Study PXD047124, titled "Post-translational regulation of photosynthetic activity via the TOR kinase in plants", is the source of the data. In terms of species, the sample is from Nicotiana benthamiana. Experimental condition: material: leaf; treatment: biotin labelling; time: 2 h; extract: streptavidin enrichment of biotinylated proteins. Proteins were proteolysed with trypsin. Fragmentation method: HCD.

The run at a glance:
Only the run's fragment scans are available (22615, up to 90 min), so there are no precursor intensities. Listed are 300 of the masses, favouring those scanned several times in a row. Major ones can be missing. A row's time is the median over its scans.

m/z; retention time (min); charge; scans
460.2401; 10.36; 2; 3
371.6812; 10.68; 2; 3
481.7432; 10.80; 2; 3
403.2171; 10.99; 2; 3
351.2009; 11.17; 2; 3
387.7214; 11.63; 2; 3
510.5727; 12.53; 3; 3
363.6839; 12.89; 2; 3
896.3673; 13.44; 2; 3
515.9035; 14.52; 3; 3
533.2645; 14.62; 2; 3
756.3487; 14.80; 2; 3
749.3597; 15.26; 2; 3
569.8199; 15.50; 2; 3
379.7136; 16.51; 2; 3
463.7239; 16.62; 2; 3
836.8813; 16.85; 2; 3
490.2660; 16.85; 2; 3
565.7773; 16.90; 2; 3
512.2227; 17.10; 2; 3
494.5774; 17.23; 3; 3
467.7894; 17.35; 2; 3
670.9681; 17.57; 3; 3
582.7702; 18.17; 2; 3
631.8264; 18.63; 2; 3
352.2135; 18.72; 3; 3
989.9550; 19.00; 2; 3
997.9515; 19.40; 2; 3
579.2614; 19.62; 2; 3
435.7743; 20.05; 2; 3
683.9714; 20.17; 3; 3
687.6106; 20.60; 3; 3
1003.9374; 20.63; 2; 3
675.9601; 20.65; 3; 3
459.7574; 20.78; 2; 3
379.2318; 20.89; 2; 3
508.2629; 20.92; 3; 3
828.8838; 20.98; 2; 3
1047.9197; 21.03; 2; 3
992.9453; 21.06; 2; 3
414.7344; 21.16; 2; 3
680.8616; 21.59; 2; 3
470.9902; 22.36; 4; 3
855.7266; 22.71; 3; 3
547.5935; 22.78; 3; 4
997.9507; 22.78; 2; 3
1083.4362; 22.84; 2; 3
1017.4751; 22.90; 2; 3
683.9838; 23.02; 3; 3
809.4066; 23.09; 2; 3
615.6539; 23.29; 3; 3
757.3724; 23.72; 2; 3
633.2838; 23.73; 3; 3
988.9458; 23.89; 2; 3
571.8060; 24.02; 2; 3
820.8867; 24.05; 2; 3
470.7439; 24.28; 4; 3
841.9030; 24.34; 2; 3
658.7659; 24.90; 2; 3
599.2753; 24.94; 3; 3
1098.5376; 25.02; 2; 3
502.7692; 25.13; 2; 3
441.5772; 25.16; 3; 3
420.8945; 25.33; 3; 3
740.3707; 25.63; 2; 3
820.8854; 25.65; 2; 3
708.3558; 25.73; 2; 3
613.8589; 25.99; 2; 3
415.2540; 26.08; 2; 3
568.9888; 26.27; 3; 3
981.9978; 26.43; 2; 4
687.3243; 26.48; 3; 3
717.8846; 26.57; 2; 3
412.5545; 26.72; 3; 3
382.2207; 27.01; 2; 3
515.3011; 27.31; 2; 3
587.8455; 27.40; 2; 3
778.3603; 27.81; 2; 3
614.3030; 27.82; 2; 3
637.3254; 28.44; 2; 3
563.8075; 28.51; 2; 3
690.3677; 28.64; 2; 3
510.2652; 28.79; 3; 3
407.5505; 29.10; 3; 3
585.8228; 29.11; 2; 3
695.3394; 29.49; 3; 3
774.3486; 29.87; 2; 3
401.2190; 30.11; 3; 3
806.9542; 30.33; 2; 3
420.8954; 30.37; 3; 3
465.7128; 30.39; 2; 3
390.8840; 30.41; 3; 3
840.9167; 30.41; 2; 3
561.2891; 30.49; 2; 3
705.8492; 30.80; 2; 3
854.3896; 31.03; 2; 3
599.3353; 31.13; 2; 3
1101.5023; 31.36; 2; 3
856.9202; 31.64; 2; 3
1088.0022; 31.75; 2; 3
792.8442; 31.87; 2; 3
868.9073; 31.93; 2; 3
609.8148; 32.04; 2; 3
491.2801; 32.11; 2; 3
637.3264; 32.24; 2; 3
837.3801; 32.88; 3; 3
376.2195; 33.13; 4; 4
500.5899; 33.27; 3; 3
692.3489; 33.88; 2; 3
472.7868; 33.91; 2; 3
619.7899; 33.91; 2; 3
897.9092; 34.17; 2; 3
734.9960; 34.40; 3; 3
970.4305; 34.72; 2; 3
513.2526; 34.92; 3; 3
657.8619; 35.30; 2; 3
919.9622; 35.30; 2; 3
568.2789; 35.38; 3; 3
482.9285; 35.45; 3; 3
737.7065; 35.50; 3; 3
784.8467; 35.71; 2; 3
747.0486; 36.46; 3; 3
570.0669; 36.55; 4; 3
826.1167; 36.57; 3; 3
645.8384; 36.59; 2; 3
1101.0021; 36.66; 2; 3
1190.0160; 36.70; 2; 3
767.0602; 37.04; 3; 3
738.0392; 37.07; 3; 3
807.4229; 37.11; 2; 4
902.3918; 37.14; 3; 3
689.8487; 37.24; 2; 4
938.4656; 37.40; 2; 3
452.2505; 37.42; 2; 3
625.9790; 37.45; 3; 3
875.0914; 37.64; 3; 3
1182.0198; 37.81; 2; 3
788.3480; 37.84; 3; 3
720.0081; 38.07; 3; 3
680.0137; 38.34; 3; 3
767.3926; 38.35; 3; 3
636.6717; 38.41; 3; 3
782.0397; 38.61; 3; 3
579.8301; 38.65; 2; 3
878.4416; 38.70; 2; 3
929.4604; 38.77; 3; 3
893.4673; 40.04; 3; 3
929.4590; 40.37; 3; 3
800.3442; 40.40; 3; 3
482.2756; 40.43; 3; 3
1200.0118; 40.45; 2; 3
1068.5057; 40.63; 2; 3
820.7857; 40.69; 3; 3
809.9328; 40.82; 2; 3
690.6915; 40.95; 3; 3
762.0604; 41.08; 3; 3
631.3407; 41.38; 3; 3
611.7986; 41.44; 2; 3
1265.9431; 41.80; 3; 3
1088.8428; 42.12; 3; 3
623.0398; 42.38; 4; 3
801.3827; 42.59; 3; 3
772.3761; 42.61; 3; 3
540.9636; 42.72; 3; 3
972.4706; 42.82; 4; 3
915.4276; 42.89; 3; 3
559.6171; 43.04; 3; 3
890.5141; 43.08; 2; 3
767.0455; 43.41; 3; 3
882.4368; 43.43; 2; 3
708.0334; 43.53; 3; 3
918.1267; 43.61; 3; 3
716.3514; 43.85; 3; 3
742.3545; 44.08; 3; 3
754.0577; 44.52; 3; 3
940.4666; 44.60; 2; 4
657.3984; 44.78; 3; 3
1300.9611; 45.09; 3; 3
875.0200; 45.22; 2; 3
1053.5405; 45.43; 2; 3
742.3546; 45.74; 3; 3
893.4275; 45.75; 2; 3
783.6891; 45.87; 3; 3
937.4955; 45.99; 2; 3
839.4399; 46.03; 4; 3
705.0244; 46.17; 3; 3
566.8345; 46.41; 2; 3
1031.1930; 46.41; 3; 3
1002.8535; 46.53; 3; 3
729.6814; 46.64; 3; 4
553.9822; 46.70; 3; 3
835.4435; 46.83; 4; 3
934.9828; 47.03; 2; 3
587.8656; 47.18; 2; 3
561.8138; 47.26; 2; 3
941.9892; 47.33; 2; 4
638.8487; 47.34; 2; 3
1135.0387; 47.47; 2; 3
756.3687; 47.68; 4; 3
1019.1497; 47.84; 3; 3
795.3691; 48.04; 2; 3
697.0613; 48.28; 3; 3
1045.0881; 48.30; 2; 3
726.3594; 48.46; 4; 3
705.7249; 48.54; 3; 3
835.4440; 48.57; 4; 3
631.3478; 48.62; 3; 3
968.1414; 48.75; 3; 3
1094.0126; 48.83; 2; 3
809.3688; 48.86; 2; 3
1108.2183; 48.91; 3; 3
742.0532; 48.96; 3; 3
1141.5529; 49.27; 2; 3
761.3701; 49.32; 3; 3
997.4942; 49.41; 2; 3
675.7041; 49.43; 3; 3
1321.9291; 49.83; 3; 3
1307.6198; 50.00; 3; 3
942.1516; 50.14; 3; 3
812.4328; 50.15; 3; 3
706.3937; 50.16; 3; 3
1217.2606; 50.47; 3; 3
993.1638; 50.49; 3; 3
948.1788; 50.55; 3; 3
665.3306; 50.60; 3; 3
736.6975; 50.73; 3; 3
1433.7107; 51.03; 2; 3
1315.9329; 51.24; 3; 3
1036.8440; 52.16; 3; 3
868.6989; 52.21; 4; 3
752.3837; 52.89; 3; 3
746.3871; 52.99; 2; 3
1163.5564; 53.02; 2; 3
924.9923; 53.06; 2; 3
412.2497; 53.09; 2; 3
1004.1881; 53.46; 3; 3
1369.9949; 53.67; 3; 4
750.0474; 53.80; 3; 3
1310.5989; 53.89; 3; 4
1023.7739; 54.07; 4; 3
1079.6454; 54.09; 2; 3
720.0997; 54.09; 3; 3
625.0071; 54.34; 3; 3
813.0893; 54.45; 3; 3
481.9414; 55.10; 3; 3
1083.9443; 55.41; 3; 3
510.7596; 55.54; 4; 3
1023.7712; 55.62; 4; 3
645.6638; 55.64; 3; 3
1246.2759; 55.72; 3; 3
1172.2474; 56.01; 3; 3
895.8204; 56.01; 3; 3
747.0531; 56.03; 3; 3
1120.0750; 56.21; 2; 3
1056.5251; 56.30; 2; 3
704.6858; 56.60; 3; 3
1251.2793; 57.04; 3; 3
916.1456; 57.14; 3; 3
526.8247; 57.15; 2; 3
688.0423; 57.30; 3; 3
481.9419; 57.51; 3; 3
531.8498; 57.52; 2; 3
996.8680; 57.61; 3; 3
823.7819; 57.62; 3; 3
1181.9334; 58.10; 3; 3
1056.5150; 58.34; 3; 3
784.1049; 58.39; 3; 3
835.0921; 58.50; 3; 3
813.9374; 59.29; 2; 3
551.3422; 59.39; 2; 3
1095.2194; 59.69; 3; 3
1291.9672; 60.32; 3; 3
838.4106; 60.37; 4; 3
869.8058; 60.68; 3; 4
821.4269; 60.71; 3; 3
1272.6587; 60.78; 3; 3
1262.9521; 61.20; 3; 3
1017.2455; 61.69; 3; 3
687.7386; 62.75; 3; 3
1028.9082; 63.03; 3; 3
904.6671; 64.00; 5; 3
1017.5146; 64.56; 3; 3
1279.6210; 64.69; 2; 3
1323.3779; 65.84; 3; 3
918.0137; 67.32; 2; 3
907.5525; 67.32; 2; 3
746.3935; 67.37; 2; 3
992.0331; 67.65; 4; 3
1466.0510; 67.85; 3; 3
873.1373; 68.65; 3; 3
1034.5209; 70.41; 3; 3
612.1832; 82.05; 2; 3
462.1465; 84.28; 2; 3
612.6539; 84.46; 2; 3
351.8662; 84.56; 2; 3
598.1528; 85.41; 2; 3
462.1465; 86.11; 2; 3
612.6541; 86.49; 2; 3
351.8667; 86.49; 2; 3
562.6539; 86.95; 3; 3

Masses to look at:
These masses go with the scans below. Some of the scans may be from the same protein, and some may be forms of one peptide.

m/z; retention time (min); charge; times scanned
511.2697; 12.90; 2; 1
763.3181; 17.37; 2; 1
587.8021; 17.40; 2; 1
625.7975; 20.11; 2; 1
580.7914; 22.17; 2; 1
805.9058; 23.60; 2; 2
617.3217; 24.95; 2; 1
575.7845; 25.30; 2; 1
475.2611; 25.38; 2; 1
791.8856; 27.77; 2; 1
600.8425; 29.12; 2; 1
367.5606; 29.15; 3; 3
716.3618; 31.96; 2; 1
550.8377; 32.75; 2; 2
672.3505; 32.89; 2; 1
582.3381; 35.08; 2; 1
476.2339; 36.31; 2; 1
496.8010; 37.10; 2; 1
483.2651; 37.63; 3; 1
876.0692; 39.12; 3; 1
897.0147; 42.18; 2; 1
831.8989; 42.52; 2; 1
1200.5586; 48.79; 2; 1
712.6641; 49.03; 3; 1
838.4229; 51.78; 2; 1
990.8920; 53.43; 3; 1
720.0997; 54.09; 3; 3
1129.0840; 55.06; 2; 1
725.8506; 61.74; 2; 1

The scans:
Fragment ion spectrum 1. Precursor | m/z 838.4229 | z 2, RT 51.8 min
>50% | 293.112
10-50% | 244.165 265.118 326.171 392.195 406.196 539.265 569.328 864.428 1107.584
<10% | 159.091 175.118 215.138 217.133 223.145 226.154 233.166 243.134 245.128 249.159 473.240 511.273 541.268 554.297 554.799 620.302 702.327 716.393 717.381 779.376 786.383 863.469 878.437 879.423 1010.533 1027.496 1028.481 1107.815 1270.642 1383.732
Assignments: y2 244.165, y5 569.328, y6 716.393, y7 863.469, y8 1010.533, y9 1107.584, y9++ 554.297, y10 1270.642, y11 1383.732, b2 293.112, b3 406.196, y2-H2O 226.154, a2 265.118, int(EL-CO) 215.138, int(PF-CO) 217.133, int(EL) 243.134, int(PF) 245.128, int(PLD) 326.171, int(PFF) 392.195, int(FPLD) 473.240, int(PFFF) 539.265
Peptide call: YELYPFFFPLDPK, 0.99
Source protein: Cysteine-rich repeat secretory protein 55-like (LOC107827691, A0A1S4DAB9, Nicotiana tabacum)

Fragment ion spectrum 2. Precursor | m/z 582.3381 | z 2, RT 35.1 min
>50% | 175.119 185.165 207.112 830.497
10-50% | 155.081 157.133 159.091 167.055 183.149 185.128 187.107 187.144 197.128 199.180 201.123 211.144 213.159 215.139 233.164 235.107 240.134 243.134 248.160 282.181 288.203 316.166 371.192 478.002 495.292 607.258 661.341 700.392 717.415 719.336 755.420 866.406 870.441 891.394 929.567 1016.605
Assignments: y2 248.160, y6 717.415, y7 830.497, y8 929.567, y9 1016.605, b2 235.107, y6-NH3 700.392, b3-H2O 316.166, a2 207.112, int(IQE) 371.192
Peptide call: FSVIQELVTK, 0.99
Source protein: Zinc-metallopeptidase, peroxisomal (LOC104244490, A0A1U7Y262, Nicotiana sylvestris)

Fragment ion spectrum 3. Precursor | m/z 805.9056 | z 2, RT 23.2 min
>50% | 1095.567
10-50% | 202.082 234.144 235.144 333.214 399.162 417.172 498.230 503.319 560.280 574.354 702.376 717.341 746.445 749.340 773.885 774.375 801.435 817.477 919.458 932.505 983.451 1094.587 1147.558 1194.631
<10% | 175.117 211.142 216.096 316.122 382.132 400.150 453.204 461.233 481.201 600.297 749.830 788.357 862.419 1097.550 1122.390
Assignments: y2 234.144, y3 333.214, y5 503.319, y6 574.354, y8 746.445, y9 817.477, y10 932.505, y11 1095.567, y12 1194.631, b2 202.082, b3 316.122, b4 417.172, b4-H2O 399.162, b4-NH3 400.150, b5-H2O 498.230, int(NT) 216.096
Peptide call: SNNTVYN(deam)ATAAGIVSK, 0.99
Source protein: Cytochrome f (petA, Q3C1I8, Nicotiana sylvestris)

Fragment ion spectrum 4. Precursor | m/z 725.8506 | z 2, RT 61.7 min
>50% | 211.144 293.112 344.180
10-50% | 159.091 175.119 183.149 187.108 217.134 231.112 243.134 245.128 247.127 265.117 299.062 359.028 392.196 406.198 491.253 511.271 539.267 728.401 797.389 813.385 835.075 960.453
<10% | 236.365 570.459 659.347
Relative to scan 1, this peptide measures about 225.14 Da lighter. The peaks in common include scan 1's b2 and b3. Moved by the same mass: scan 1's y5 to 344.180 (y3 here), y6 to 491.253 (y4 here).
Assignments: y2 247.127, y3 344.180, y4 491.253, b2 293.112, b3 406.198, b6 813.385, b7 960.453, a2 265.117, int(PL-CO) 183.149, int(PL) 211.144, int(PF-CO) 217.134, int(EL) 243.134, int(PF) 245.128, int(PFF) 392.196, int(PFFF) 539.267
Peptide call: YELYPFFFPLD, 0.99
Source protein: Cysteine-rich repeat secretory protein 55-like (LOC107827691, A0A1S4DAB9, Nicotiana tabacum)

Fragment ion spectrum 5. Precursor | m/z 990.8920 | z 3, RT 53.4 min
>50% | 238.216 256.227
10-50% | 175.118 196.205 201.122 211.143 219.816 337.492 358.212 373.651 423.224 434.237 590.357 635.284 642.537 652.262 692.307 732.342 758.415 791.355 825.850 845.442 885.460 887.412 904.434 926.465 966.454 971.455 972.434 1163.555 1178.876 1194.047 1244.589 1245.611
Assignments: none made
Peptide call: unidentified

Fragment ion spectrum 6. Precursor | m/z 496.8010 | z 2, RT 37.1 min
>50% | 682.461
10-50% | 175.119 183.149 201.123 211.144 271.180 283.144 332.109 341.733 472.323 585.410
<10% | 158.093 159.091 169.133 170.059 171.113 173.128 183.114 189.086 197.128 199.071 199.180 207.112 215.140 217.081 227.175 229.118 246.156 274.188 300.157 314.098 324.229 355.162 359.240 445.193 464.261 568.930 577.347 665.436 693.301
Assignments: y1 175.119, y2 246.156, y3 359.240, y4 472.323, y5 585.410, y6 682.461, y6++ 341.733, y1-NH3 158.093, y6-NH3 665.436, a2 283.144, int(PL-CO) 183.149, int(LL-CO) 199.180, int(PL) 211.144, int(LL) 227.175, int(PLL) 324.229
Peptide call: FYPLLLAR, 0.99
Source protein: a variant or close relative of Zinc-metallopeptidase, peroxisomal (LOC104244490, A0A1U7Y262, Nicotiana sylvestris)

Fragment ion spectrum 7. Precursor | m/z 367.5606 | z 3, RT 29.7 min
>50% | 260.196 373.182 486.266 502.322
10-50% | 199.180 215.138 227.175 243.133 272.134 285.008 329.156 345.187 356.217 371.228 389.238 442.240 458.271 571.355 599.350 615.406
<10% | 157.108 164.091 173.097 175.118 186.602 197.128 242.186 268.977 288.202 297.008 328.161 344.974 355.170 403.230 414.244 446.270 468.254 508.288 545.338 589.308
Assignments: y2 260.196, y4 502.322, y5 615.406, b4 486.266, b5 599.350, y2-H2O 242.186, b4-H2O 468.254, a4 458.271, a5 571.355, int(SRE-H2O) 355.170, int(LEL) 356.217, int(SRE) 373.182
Peptide call: LSRELELLK, 0.70 or LSRELLELK, 0.20
The peaks leave doubt about the order of one residue pair.
Source protein: Uncharacterized protein LOC104221659 (LOC104221659, A0A1U7VXF7, Nicotiana sylvestris), if the peptide is right

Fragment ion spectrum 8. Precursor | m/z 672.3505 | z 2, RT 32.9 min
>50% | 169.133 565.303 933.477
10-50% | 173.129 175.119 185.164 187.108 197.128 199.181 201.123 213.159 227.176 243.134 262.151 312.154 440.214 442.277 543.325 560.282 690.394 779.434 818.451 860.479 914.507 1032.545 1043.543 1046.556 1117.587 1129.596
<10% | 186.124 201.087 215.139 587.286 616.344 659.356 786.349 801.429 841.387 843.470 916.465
Assignments: y1 175.119, y4 442.277, y5 543.325, y6 690.394, y7 818.451, y8 933.477, y9 1032.545, y10 1129.596, y10++ 565.303, b3 312.154, y7-NH3 801.429, a2 187.108, int(VP-CO) 169.133, int(VP) 197.128, int(PVDQ) 440.214, int(PVDQF) 587.286
Peptide call: DVPVDQFTPLGR, 0.99
Source protein: isopentenyl-diphosphate Delta-isomerase (LOC104238542, A0A1U7XWB5, Nicotiana sylvestris)

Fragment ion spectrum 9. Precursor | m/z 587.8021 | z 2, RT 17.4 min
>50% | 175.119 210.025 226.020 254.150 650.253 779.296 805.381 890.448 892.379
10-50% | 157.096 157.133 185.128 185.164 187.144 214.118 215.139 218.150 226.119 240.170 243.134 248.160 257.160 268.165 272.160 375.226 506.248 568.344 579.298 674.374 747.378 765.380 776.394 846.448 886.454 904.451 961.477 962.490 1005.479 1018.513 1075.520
Assignments: y6 674.374, y8 890.448, y9 961.477, y10 1018.513, y11 1075.520, b2 157.096, b3 214.118, precursor-NH3++ 579.298
Peptide call: VGGASELEVGEK, 0.90
Source protein: Chaperonin CPN60-2, mitochondrial-like (LOC104211120, A0A1U7V0A8, Nicotiana sylvestris)

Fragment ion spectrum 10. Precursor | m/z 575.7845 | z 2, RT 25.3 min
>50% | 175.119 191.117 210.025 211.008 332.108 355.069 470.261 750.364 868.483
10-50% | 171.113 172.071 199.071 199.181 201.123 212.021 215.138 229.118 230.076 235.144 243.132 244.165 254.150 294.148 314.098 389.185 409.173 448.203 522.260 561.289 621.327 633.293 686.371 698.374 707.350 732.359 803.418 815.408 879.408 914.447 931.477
Assignments: y2 294.148, y3 409.173, y4 522.260, y5 621.327, y6 750.364, y7 879.408, y6-CH4SO 686.371, y6-H2O 732.359, y7-CH4SO 815.408, b3-H2O 254.150, a3 244.165
Peptide call: GTLEEVIDM(ox)K, 0.99
Source protein: a variant or close relative of isopentenyl-diphosphate Delta-isomerase (LOC104238542, A0A1U7XWB5, Nicotiana sylvestris)

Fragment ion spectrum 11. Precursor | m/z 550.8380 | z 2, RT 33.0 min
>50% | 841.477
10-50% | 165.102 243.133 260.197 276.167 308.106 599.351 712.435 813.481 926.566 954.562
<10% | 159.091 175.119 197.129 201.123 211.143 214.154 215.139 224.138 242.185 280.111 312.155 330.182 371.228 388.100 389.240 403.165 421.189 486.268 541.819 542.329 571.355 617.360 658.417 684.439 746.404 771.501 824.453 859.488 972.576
Assignments: y2 260.197, y3 389.240, b2 201.123, b4 486.268, b5 599.351, b6 712.435, b7 841.477, b8 954.562, y2-H2O 242.185, y3-H2O 371.228, b7-NH3 824.453, a5 571.355, a6 684.439, a7 813.481, a8 926.566, precursor-NH3++ 542.329, int(EL-CO) 215.139, int(EL) 243.133
Peptide call: LSRELLELK, 0.60 or LSRELELLK, 0.10
The peaks leave doubt about the order of one residue pair.

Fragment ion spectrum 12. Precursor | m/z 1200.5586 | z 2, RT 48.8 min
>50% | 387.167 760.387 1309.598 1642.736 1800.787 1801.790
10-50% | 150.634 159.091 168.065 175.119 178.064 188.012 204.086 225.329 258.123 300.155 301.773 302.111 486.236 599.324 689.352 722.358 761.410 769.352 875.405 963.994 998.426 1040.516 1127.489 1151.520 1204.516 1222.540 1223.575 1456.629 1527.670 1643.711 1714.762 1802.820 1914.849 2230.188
Assignments: y6 689.352, y7 760.387, y8 875.405, y10 1151.520, y11 1222.540, y12 1309.598, y14 1527.670, y15 1642.736, y17 1800.787, b2 258.123, b3 387.167, b4 486.236, b5 599.324, int(AEV) 300.155, imm W 159.091, y17 iso1 1801.790
Peptide call: WAEVLSADAFSAFEDAGLENEK as its M+1 isotope, 0.99
Source protein: Cytosolic oligopeptidase A (LOC107792416, A0AC58T090, Nicotiana tabacum)

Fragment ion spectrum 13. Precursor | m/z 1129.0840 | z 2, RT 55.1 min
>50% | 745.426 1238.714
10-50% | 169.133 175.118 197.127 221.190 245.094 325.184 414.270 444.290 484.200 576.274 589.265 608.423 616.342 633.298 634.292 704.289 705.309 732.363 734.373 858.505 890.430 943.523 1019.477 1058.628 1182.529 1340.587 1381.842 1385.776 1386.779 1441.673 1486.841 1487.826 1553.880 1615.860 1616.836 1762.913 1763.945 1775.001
Assignments: y4 414.270, y7 745.426, y8 858.505, y10 1058.628, y13 1381.842, y15 1553.880, b5 484.200, b7 704.289
Peptide call: DGDPVGYGDPLISILPSFPGIK, 0.90
Source protein: Biotin carboxyl carrier protein of acetyl-CoA carboxylase 1, chloroplastic-like (LOC104235388, A0A1U7X5P9, Nicotiana sylvestris)
Apparently also in the isolation window: M(ox)PTFFETFPVVLVDGDGIVR, 2+, precursor 1128.07. Ions: y1 175.118, b2 245.094, y4 444.290, y6 616.342, y9 943.523, y12 1238.714, y13 1385.776, y15 1615.860

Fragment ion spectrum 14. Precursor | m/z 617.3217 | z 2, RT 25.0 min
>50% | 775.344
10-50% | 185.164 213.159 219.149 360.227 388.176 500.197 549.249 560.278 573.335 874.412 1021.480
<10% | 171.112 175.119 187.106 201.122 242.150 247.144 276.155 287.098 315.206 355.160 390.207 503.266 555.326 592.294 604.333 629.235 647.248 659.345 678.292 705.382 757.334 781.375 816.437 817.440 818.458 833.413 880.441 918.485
Assignments: y2 276.155, y5 549.249, y6 678.292, y7 775.344, y7++ 388.176, y8 874.412, y9 1021.480, b2 213.159, b3 360.227, y7-H2O 757.334, a2 185.164, int(VF-CO) 219.149, int(VF) 247.144, int(PEGTD) 500.197, int(PEGTDE) 629.235
Peptide call: LVFVPEGTDEK, 0.99
Source protein: Isocitrate dehydrogenase [NADP] (P50218, Nicotiana tabacum)

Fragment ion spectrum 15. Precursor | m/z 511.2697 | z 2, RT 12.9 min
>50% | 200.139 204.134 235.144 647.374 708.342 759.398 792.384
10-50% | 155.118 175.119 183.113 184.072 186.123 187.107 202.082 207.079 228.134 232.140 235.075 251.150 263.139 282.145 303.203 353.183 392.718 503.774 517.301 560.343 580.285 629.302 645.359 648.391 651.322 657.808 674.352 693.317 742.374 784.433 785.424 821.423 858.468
Assignments: y4 517.301, y5 645.359, y6 759.398, y7 858.468, b2 263.139, y6-NH3 742.374, a2 235.144
Peptide call: YVNQEQLK, 0.99
Source protein: isopentenyl-diphosphate Delta-isomerase (LOC104238542, A0A1U7XWB5, Nicotiana sylvestris)

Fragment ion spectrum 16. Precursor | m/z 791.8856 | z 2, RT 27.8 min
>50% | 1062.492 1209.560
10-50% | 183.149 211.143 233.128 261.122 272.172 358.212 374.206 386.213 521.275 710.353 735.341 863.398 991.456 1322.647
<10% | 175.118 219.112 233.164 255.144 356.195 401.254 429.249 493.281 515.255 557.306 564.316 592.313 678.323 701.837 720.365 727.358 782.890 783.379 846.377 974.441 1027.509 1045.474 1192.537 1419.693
Assignments: y1 175.118, y2 272.172, y3 386.213, y4 515.255, y5 678.323, y6 735.341, y7 863.398, y8 991.456, y9 1062.492, y10 1209.560, y11 1322.647, y12 1419.693, y12++ 710.353, b2 261.122, b3 374.206, b4 521.275, b5 592.313, b6 720.365, y2-NH3 255.144, y7-NH3 846.377, y9-NH3 1045.474, y10-NH3 1192.537, y12-NH3++ 701.837, b3-H2O 356.195, a2 233.128, a4 493.281, a5 564.316, int(PI-CO) 183.149, int(PI) 211.143, int(FA) 219.112, int(PIF) 358.212, int(PIFA) 429.249, int(PIFAQ) 557.306
Peptide call: YPIFAQQGYENPR, 0.99
Source protein: Cytochrome f (petA, Q3C1I8, Nicotiana sylvestris)

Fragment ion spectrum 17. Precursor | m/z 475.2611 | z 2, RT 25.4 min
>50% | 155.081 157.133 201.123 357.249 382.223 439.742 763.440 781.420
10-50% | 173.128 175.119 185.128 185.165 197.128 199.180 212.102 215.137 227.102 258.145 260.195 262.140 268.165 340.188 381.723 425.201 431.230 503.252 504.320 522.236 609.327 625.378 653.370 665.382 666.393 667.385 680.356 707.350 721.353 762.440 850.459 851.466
Assignments: y2 260.195, y3 357.249, y4 504.320, y5 667.385, y6 781.420, y7++ 439.742, y7-NH3++ 431.230, int(PNYF) 522.236
Peptide call: APNYFPLK, 0.99
Source protein: Leucine-rich repeat receptor-like serine/threonine-protein kinase At2g14440 (LOC104244132, A0A1U7YEU4, Nicotiana sylvestris)

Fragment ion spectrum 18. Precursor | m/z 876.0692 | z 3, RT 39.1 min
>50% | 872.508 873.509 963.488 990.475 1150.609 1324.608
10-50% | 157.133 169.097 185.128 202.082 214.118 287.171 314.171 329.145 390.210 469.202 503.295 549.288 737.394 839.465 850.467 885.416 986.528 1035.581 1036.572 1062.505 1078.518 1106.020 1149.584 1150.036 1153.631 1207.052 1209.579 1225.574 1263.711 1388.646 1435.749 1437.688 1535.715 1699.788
Assignments: y8 963.488, y9 1078.518, y10 1225.574, y11 1388.646, y12 1535.715, y14++ 885.416, y16++ 990.475, y18++ 1062.505, y19++ 1106.020, y21++ 1207.052, b2 214.118, b3 329.145
Peptide call: VNDSSGSPIAYFYFDPYSRPSEK, 0.90
Source protein: Cytosolic oligopeptidase A (LOC107792416, A0AC58T090, Nicotiana tabacum)
Apparently also in the isolation window: AIELDDEDISFITNR, 2+, precursor 875.93. Ions: b2 185.128, b3 314.171, y3 390.210, y4 503.295, y6 737.394, y10 1209.579, y11 1324.608, y12 1437.688

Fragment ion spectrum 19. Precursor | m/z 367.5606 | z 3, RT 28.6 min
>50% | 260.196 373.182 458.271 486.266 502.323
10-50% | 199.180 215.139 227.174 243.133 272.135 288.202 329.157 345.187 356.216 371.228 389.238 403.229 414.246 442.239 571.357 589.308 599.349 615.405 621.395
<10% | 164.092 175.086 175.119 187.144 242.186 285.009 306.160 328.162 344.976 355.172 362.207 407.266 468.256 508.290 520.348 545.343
Assignments: y2 260.196, y3++ 187.144, y4 502.323, y5 615.405, b4 486.266, b5 599.349, y2-H2O 242.186, b4-H2O 468.256, a4 458.271, a5 571.357, int(SRE-H2O) 355.172, int(LEL) 356.216, int(SRE) 373.182
Peptide call: LSRELELLK, 0.99
Source protein: Uncharacterized protein LOC104221659 (LOC104221659, A0A1U7VXF7, Nicotiana sylvestris)

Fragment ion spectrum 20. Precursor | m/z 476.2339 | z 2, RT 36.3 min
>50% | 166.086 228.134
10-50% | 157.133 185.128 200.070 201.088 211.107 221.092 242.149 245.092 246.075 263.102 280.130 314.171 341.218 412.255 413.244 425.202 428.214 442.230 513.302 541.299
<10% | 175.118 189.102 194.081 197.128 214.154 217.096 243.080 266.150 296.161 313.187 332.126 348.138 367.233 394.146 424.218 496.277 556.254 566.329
Assignments: y1 166.086, y2 280.130, b2 228.134, b3 341.218, b4 412.255, b5 541.299, y2-NH3 263.102, y3-NH3 394.146, b2-NH3 211.107, a5 513.302, int(LA-CO) 157.133, int(LA) 185.128, int(AE) 201.088, int(QL-CO) 214.154, int(QL) 242.149, int(LAE-H2O) 296.161, int(QLA) 313.187, int(LAE) 314.171, int(AEM) 332.126, int(QLAE) 442.230
Peptide call: VQLAEMNF, 0.99
Source protein: Cytochrome f (petA, Q3C1I8, Nicotiana sylvestris)

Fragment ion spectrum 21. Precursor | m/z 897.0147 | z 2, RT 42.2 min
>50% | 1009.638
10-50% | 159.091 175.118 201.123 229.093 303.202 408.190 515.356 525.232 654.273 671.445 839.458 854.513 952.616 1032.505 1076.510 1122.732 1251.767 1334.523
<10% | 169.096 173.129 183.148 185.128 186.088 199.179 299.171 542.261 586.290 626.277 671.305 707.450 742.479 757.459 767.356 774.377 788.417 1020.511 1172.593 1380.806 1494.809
Assignments: y3 303.202, y5 515.356, y7 671.445, y8 742.479, y10 952.616, y11 1009.638, y12 1122.732, y13 1251.767, y14 1380.806, b2 185.128, b3 299.171, b5 542.261, b6 671.305, b5-NH3 525.232, b6-NH3 654.273, b7-NH3 767.356, int(AN) 186.088, int(NN) 229.093
Peptide call: IANNEELGPLAGVLVGVK, 0.99
Source protein: Glutamyl-tRNA(Gln) amidotransferase subunit A, chloroplastic/mitochondrial (LOC104246811, A0A1U7YQ78, Nicotiana sylvestris)

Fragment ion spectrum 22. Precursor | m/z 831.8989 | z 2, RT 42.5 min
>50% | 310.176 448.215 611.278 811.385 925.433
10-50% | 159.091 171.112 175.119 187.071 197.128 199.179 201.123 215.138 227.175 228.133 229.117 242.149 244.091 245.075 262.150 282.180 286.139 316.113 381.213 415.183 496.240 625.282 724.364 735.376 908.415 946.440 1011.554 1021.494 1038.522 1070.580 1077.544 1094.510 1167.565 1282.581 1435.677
Assignments: y1 175.119, y2 262.150, y4 448.215, y5 611.278, y6 724.364, y8 925.433, y9 1038.522, y10 1167.565, y11 1282.581, b3 310.176, b4 381.213, b5 496.240, b6 625.282, y8-NH3 908.415, y9-NH3 1021.494, y13-NH3 1435.677, a3 282.180, int(VA) 171.112, int(AD) 187.071, int(SL) 201.123, int(LN) 228.133, int(DE) 245.075, int(VAD) 286.139, int(ADE) 316.113, int(VADE) 415.183
Peptide call: (pyro)-QVVADELNSLYGESR, 0.99
Source protein: Glutamyl-tRNA(Gln) amidotransferase subunit A, chloroplastic/mitochondrial (LOC104246811, A0A1U7YQ78, Nicotiana sylvestris)

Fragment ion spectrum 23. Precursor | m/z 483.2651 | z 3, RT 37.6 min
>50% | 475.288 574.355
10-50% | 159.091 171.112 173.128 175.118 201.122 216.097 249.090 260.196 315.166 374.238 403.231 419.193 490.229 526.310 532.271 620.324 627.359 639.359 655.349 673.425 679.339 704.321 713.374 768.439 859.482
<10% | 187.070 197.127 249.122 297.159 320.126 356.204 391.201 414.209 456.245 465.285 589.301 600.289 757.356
Assignments: y2 260.196, y3 374.238, y4 475.288, y5 574.355, y6 673.425, y8 859.482, b2 171.112, b4 419.193, b5 490.229, b6 589.301, b7 704.321, b8-H2O 757.356, a4 391.201, int(VTN) 315.166, int(TM(ox)A) 320.126
Peptide call: GITM(ox)AVDAVVTNLK, 0.99
Source protein: Chaperonin CPN60-2, mitochondrial-like (LOC104211120, A0A1U7V0A8, Nicotiana sylvestris)
Apparently also in the isolation window: RAQLGEIFELDR, 3+, precursor 482.93. Ions: y1 175.118, b3 356.204, y3 403.231, b5 526.310, y4 532.271, b6 655.349, y5 679.339, b7 768.439

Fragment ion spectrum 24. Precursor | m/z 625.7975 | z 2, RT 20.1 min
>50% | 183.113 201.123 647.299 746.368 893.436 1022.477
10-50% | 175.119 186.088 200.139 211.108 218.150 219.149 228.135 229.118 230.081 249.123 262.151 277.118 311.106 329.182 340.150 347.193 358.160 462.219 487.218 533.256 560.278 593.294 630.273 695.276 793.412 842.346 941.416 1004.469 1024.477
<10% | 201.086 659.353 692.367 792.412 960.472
Assignments: y2 218.150, y3 347.193, y4 462.219, y5 533.256, y6 647.299, y7 746.368, y8 893.436, y9 1022.477, b2 229.118, b3 358.160, y2-H2O 200.139, y3-H2O 329.182, y6-NH3 630.273, y9-H2O 1004.469, b2-H2O 211.108, b3-H2O 340.150, b4-H2O 487.218, a2 201.123, int(NA) 186.088, int(EA) 201.086, int(EF-CO) 249.123, int(EF) 277.118
Peptide call: EVEFVNADEAK, 0.99
Source protein: Rhodanese-like domain-containing protein 9, chloroplastic (LOC104243971, A0A1U7YE92, Nicotiana sylvestris)

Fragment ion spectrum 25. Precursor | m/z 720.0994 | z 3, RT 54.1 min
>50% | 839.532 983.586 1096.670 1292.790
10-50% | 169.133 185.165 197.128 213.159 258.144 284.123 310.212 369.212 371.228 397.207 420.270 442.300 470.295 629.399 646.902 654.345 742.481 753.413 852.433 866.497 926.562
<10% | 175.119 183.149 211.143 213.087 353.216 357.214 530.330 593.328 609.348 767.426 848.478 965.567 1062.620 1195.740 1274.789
Assignments: y1 175.119, y4 530.330, y5 629.399, y6 742.481, y7 839.532, y7++ 420.270, y8 926.562, y9 983.586, y10 1096.670, y11 1195.740, y12 1292.790, y12++ 646.902, b2 213.159, b4 371.228, b5 470.295, b8 753.413, b9 866.497, b11 1062.620, y9-H2O 965.567, y12-H2O 1274.789, b4-H2O 353.216, a2 185.165, a5 442.300, int(VP-CO) 169.133, int(IP-CO) 183.149, int(VP) 197.128, int(IP) 211.143, int(PD) 213.087, int(VTG) 258.144, int(PDA) 284.123, int(IPV) 310.212, int(VTGV) 357.214, int(PDAI) 397.207, int(PDAIPV) 593.328
Peptide call: IVTGVPDAIPVIGSPLVELLR, 0.99
Source protein: Cytochrome b6 (petB, Q3C1M5, Nicotiana sylvestris)

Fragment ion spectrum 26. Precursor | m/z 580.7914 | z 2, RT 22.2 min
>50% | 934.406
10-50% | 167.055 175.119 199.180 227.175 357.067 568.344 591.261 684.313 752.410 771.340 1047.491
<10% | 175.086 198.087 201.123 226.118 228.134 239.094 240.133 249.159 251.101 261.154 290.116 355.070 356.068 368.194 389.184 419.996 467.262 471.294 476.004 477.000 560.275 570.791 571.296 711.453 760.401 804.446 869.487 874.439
Assignments: y1 175.119, y5 684.313, y6 771.340, y7 934.406, y8 1047.491, b2 227.175, a2 199.180, int(YS) 251.101
Peptide call: ILYSSC(cam)YVR, 0.99
Source protein: Cysteine-rich repeat secretory protein 55-like (LOC107827691, A0A1S4DAB9, Nicotiana tabacum)

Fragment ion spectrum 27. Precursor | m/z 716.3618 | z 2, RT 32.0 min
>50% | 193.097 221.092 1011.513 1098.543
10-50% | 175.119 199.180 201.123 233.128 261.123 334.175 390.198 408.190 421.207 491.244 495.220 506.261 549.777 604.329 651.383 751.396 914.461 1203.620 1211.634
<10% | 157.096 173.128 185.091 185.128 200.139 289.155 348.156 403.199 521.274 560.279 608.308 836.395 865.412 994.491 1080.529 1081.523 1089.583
Assignments: y3 390.198, y4 491.244, y5 604.329, y6 751.396, y7 914.461, y8 1011.513, y8++ 506.261, y9 1098.543, y9++ 549.777, y10 1211.634, b2 221.092, b3 334.175, b4 421.207, y8-NH3 994.491, y9-H2O 1080.529, y9-NH3 1081.523, b4-H2O 403.199, a2 193.097, int(SP-CO) 157.096, int(IS-CO) 173.128, int(SP) 185.091, int(IS) 201.123, int(PY-CO) 233.128, int(PY) 261.123, int(SPY) 348.156, int(PYF) 408.190, int(SPYF) 495.220, int(PYFI) 521.274
Peptide call: GYISPYFITNEK, 0.99
Source protein: Chaperonin CPN60-2, mitochondrial-like (LOC104211120, A0A1U7V0A8, Nicotiana sylvestris)

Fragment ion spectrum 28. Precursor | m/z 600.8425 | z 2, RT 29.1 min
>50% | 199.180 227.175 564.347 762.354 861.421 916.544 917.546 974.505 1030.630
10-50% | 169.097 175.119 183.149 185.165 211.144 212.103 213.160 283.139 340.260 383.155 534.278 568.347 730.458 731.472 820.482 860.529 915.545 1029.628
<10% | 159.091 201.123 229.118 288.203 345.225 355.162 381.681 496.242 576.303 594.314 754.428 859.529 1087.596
Assignments: y1 175.119, y2 288.203, y3 345.225, y6 762.354, y6++ 381.681, y7 861.421, y8 974.505, y9 1087.596, b2 227.175, b3 340.260, a2 199.180
Peptide call: LLLVC(cam)QEGLR, 0.99
Source protein: Rhodanese-like domain-containing protein 9, chloroplastic (LOC104243971, A0A1U7YE92, Nicotiana sylvestris)

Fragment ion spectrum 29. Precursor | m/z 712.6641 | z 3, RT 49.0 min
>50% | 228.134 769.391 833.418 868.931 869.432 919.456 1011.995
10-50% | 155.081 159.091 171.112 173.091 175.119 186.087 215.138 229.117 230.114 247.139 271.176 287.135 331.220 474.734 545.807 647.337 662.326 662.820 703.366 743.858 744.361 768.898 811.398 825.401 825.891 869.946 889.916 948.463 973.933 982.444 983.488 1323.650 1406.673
Assignments: y7 811.398, y8 948.463, y8++ 474.734, y11 1323.650, y11++ 662.326, y12++ 743.858, y13++ 825.401, y14++ 889.916, y16++ 982.444, b2 173.091, b3 230.114, y16-NH3++ 973.933, b2-H2O 155.081, int(TGQ) 287.135, y12++ iso1 744.361
Peptide call: ATGQEYYDFLHEFMSAVK, 0.90
Source protein: Malic enzyme (LOC104228983, A0A1U7WMN8, Nicotiana sylvestris)

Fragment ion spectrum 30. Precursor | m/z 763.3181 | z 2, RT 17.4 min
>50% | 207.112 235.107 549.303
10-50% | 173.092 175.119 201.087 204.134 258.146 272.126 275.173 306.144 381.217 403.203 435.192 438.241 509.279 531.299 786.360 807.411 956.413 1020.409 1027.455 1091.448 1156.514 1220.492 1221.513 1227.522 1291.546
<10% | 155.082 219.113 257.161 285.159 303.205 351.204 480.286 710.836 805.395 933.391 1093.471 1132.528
Assignments: y2 275.173, y3 438.241, y4 509.279, y6 786.360, y7 933.391, y8 1020.409, y9 1091.448, y10 1220.492, y11 1291.546, b2 235.107, b3 306.144, b4 435.192, y2-H2O 257.161, y2-NH3 258.146, y9-CH4SO 1027.455, a2 207.112, int(AE-CO) 173.092, int(AE) 201.087, int(FA) 219.113, int(AEA) 272.126
Peptide call: SFAEASM(ox)NM(diox)AYQK, 0.90
Source protein: Isocitrate dehydrogenase [NADP] (P50218, Nicotiana tabacum)

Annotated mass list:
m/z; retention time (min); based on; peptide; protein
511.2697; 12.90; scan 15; YVNQEQLK; isopentenyl-diphosphate Delta-isomerase (A0A1U7XWB5)
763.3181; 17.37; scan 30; SFAEASM(ox)NM(diox)AYQK; Isocitrate dehydrogenase [NADP] (P50218)
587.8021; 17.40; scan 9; VGGASELEVGEK; Chaperonin CPN60-2, mitochondrial-like (A0A1U7V0A8)
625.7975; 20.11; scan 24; EVEFVNADEAK; Rhodanese-like domain-containing protein 9, chloroplastic (A0A1U7YE92)
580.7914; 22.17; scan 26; ILYSSC(cam)YVR; Cysteine-rich repeat secretory protein 55-like (A0A1S4DAB9)
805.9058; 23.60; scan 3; SNNTVYN(deam)ATAAGIVSK; petA
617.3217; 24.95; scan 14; LVFVPEGTDEK; Isocitrate dehydrogenase [NADP] (P50218)
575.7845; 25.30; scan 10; GTLEEVIDM(ox)K; a variant or close relative of isopentenyl-diphosphate Delta-isomerase (A0A1U7XWB5)
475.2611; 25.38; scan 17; APNYFPLK; Leucine-rich repeat receptor-like serine/threonine-protein kinase At2g14440 (A0A1U7YEU4)
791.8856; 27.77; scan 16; YPIFAQQGYENPR; petA
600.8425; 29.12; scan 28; LLLVC(cam)QEGLR; Rhodanese-like domain-containing protein 9, chloroplastic (A0A1U7YE92)
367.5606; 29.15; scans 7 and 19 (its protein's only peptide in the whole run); LSRELELLK; Uncharacterized protein LOC104221659 (A0A1U7VXF7) (rests on one peptide)
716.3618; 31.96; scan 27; GYISPYFITNEK; Chaperonin CPN60-2, mitochondrial-like (A0A1U7V0A8)
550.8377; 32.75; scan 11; LSRELLELK (uncertain); -
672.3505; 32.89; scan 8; DVPVDQFTPLGR; isopentenyl-diphosphate Delta-isomerase (A0A1U7XWB5)
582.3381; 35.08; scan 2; FSVIQELVTK; Zinc-metallopeptidase, peroxisomal (A0A1U7Y262)
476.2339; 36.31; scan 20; VQLAEMNF; petA
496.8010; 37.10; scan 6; FYPLLLAR; a variant or close relative of Zinc-metallopeptidase, peroxisomal (A0A1U7Y262)
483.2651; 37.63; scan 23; GITM(ox)AVDAVVTNLK; Chaperonin CPN60-2, mitochondrial-like (A0A1U7V0A8)
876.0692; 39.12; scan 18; VNDSSGSPIAYFYFDPYSRPSEK; Cytosolic oligopeptidase A (A0AC58T090)
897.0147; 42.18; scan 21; IANNEELGPLAGVLVGVK; Glutamyl-tRNA(Gln) amidotransferase subunit A, chloroplastic/mitochondrial (A0A1U7YQ78)
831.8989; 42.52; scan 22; (pyro)-QVVADELNSLYGESR; Glutamyl-tRNA(Gln) amidotransferase subunit A, chloroplastic/mitochondrial (A0A1U7YQ78)
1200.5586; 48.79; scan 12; WAEVLSADAFSAFEDAGLENEK as its M+1 isotope; Cytosolic oligopeptidase A (A0AC58T090)
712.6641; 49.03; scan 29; ATGQEYYDFLHEFMSAVK; Malic enzyme (A0A1U7WMN8)
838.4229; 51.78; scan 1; YELYPFFFPLDPK; Cysteine-rich repeat secretory protein 55-like (A0A1S4DAB9)
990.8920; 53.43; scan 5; no label; -
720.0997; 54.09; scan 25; IVTGVPDAIPVIGSPLVELLR; petB
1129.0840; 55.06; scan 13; DGDPVGYGDPLISILPSFPGIK; Biotin carboxyl carrier protein of acetyl-CoA carboxylase 1, chloroplastic-like (A0A1U7X5P9)
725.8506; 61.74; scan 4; YELYPFFFPLD; Cysteine-rich repeat secretory protein 55-like (A0A1S4DAB9)

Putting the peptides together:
- Scans 1, 4 and 26: 3 peptides of Cysteine-rich repeat secretory protein 55-like (LOC107827691, A0A1S4DAB9, Nicotiana tabacum). These scans cover residues 222-243 of its 261 residues.
- Scans 2 and 6: 2 peptides of Zinc-metallopeptidase, peroxisomal (LOC104244490, A0A1U7Y262, Nicotiana sylvestris) or of its close relatives.
- Scans 3, 16 and 20: 3 peptides of Cytochrome f (petA, Q3C1I8, Nicotiana sylvestris). These scans cover residues 36-48, 201-216 and 313-320 of its 320 residues.
- Scans 8, 10 and 15: 3 peptides of isopentenyl-diphosphate Delta-isomerase (LOC104238542, A0A1U7XWB5, Nicotiana sylvestris) or of its close relatives.
- Scans 9, 23 and 27: 3 peptides of Chaperonin CPN60-2, mitochondrial-like (LOC104211120, A0A1U7V0A8, Nicotiana sylvestris). These scans cover residues 150-163, 229-240 and 412-423 of its 573 residues.
- Scans 12 and 18: 2 peptides of Cytosolic oligopeptidase A (LOC107792416, A0AC58T090, Nicotiana tabacum). These scans cover residues 541-563 and 765-786 of its 838 residues.
- Scans 14 and 30: 2 peptides of Isocitrate dehydrogenase [NADP] (P50218, Nicotiana tabacum). These scans cover residues 156-166 and 193-205 of its 415 residues.
- Scans 21 and 22: 2 peptides of Glutamyl-tRNA(Gln) amidotransferase subunit A, chloroplastic/mitochondrial (LOC104246811, A0A1U7YQ78, Nicotiana sylvestris). These scans cover residues 64-81 and 341-355 of its 504 residues.
- Scans 24 and 28: 2 peptides of Rhodanese-like domain-containing protein 9, chloroplastic (LOC104243971, A0A1U7YE92, Nicotiana sylvestris). These scans cover residues 47-57 and 140-149 of its 235 residues.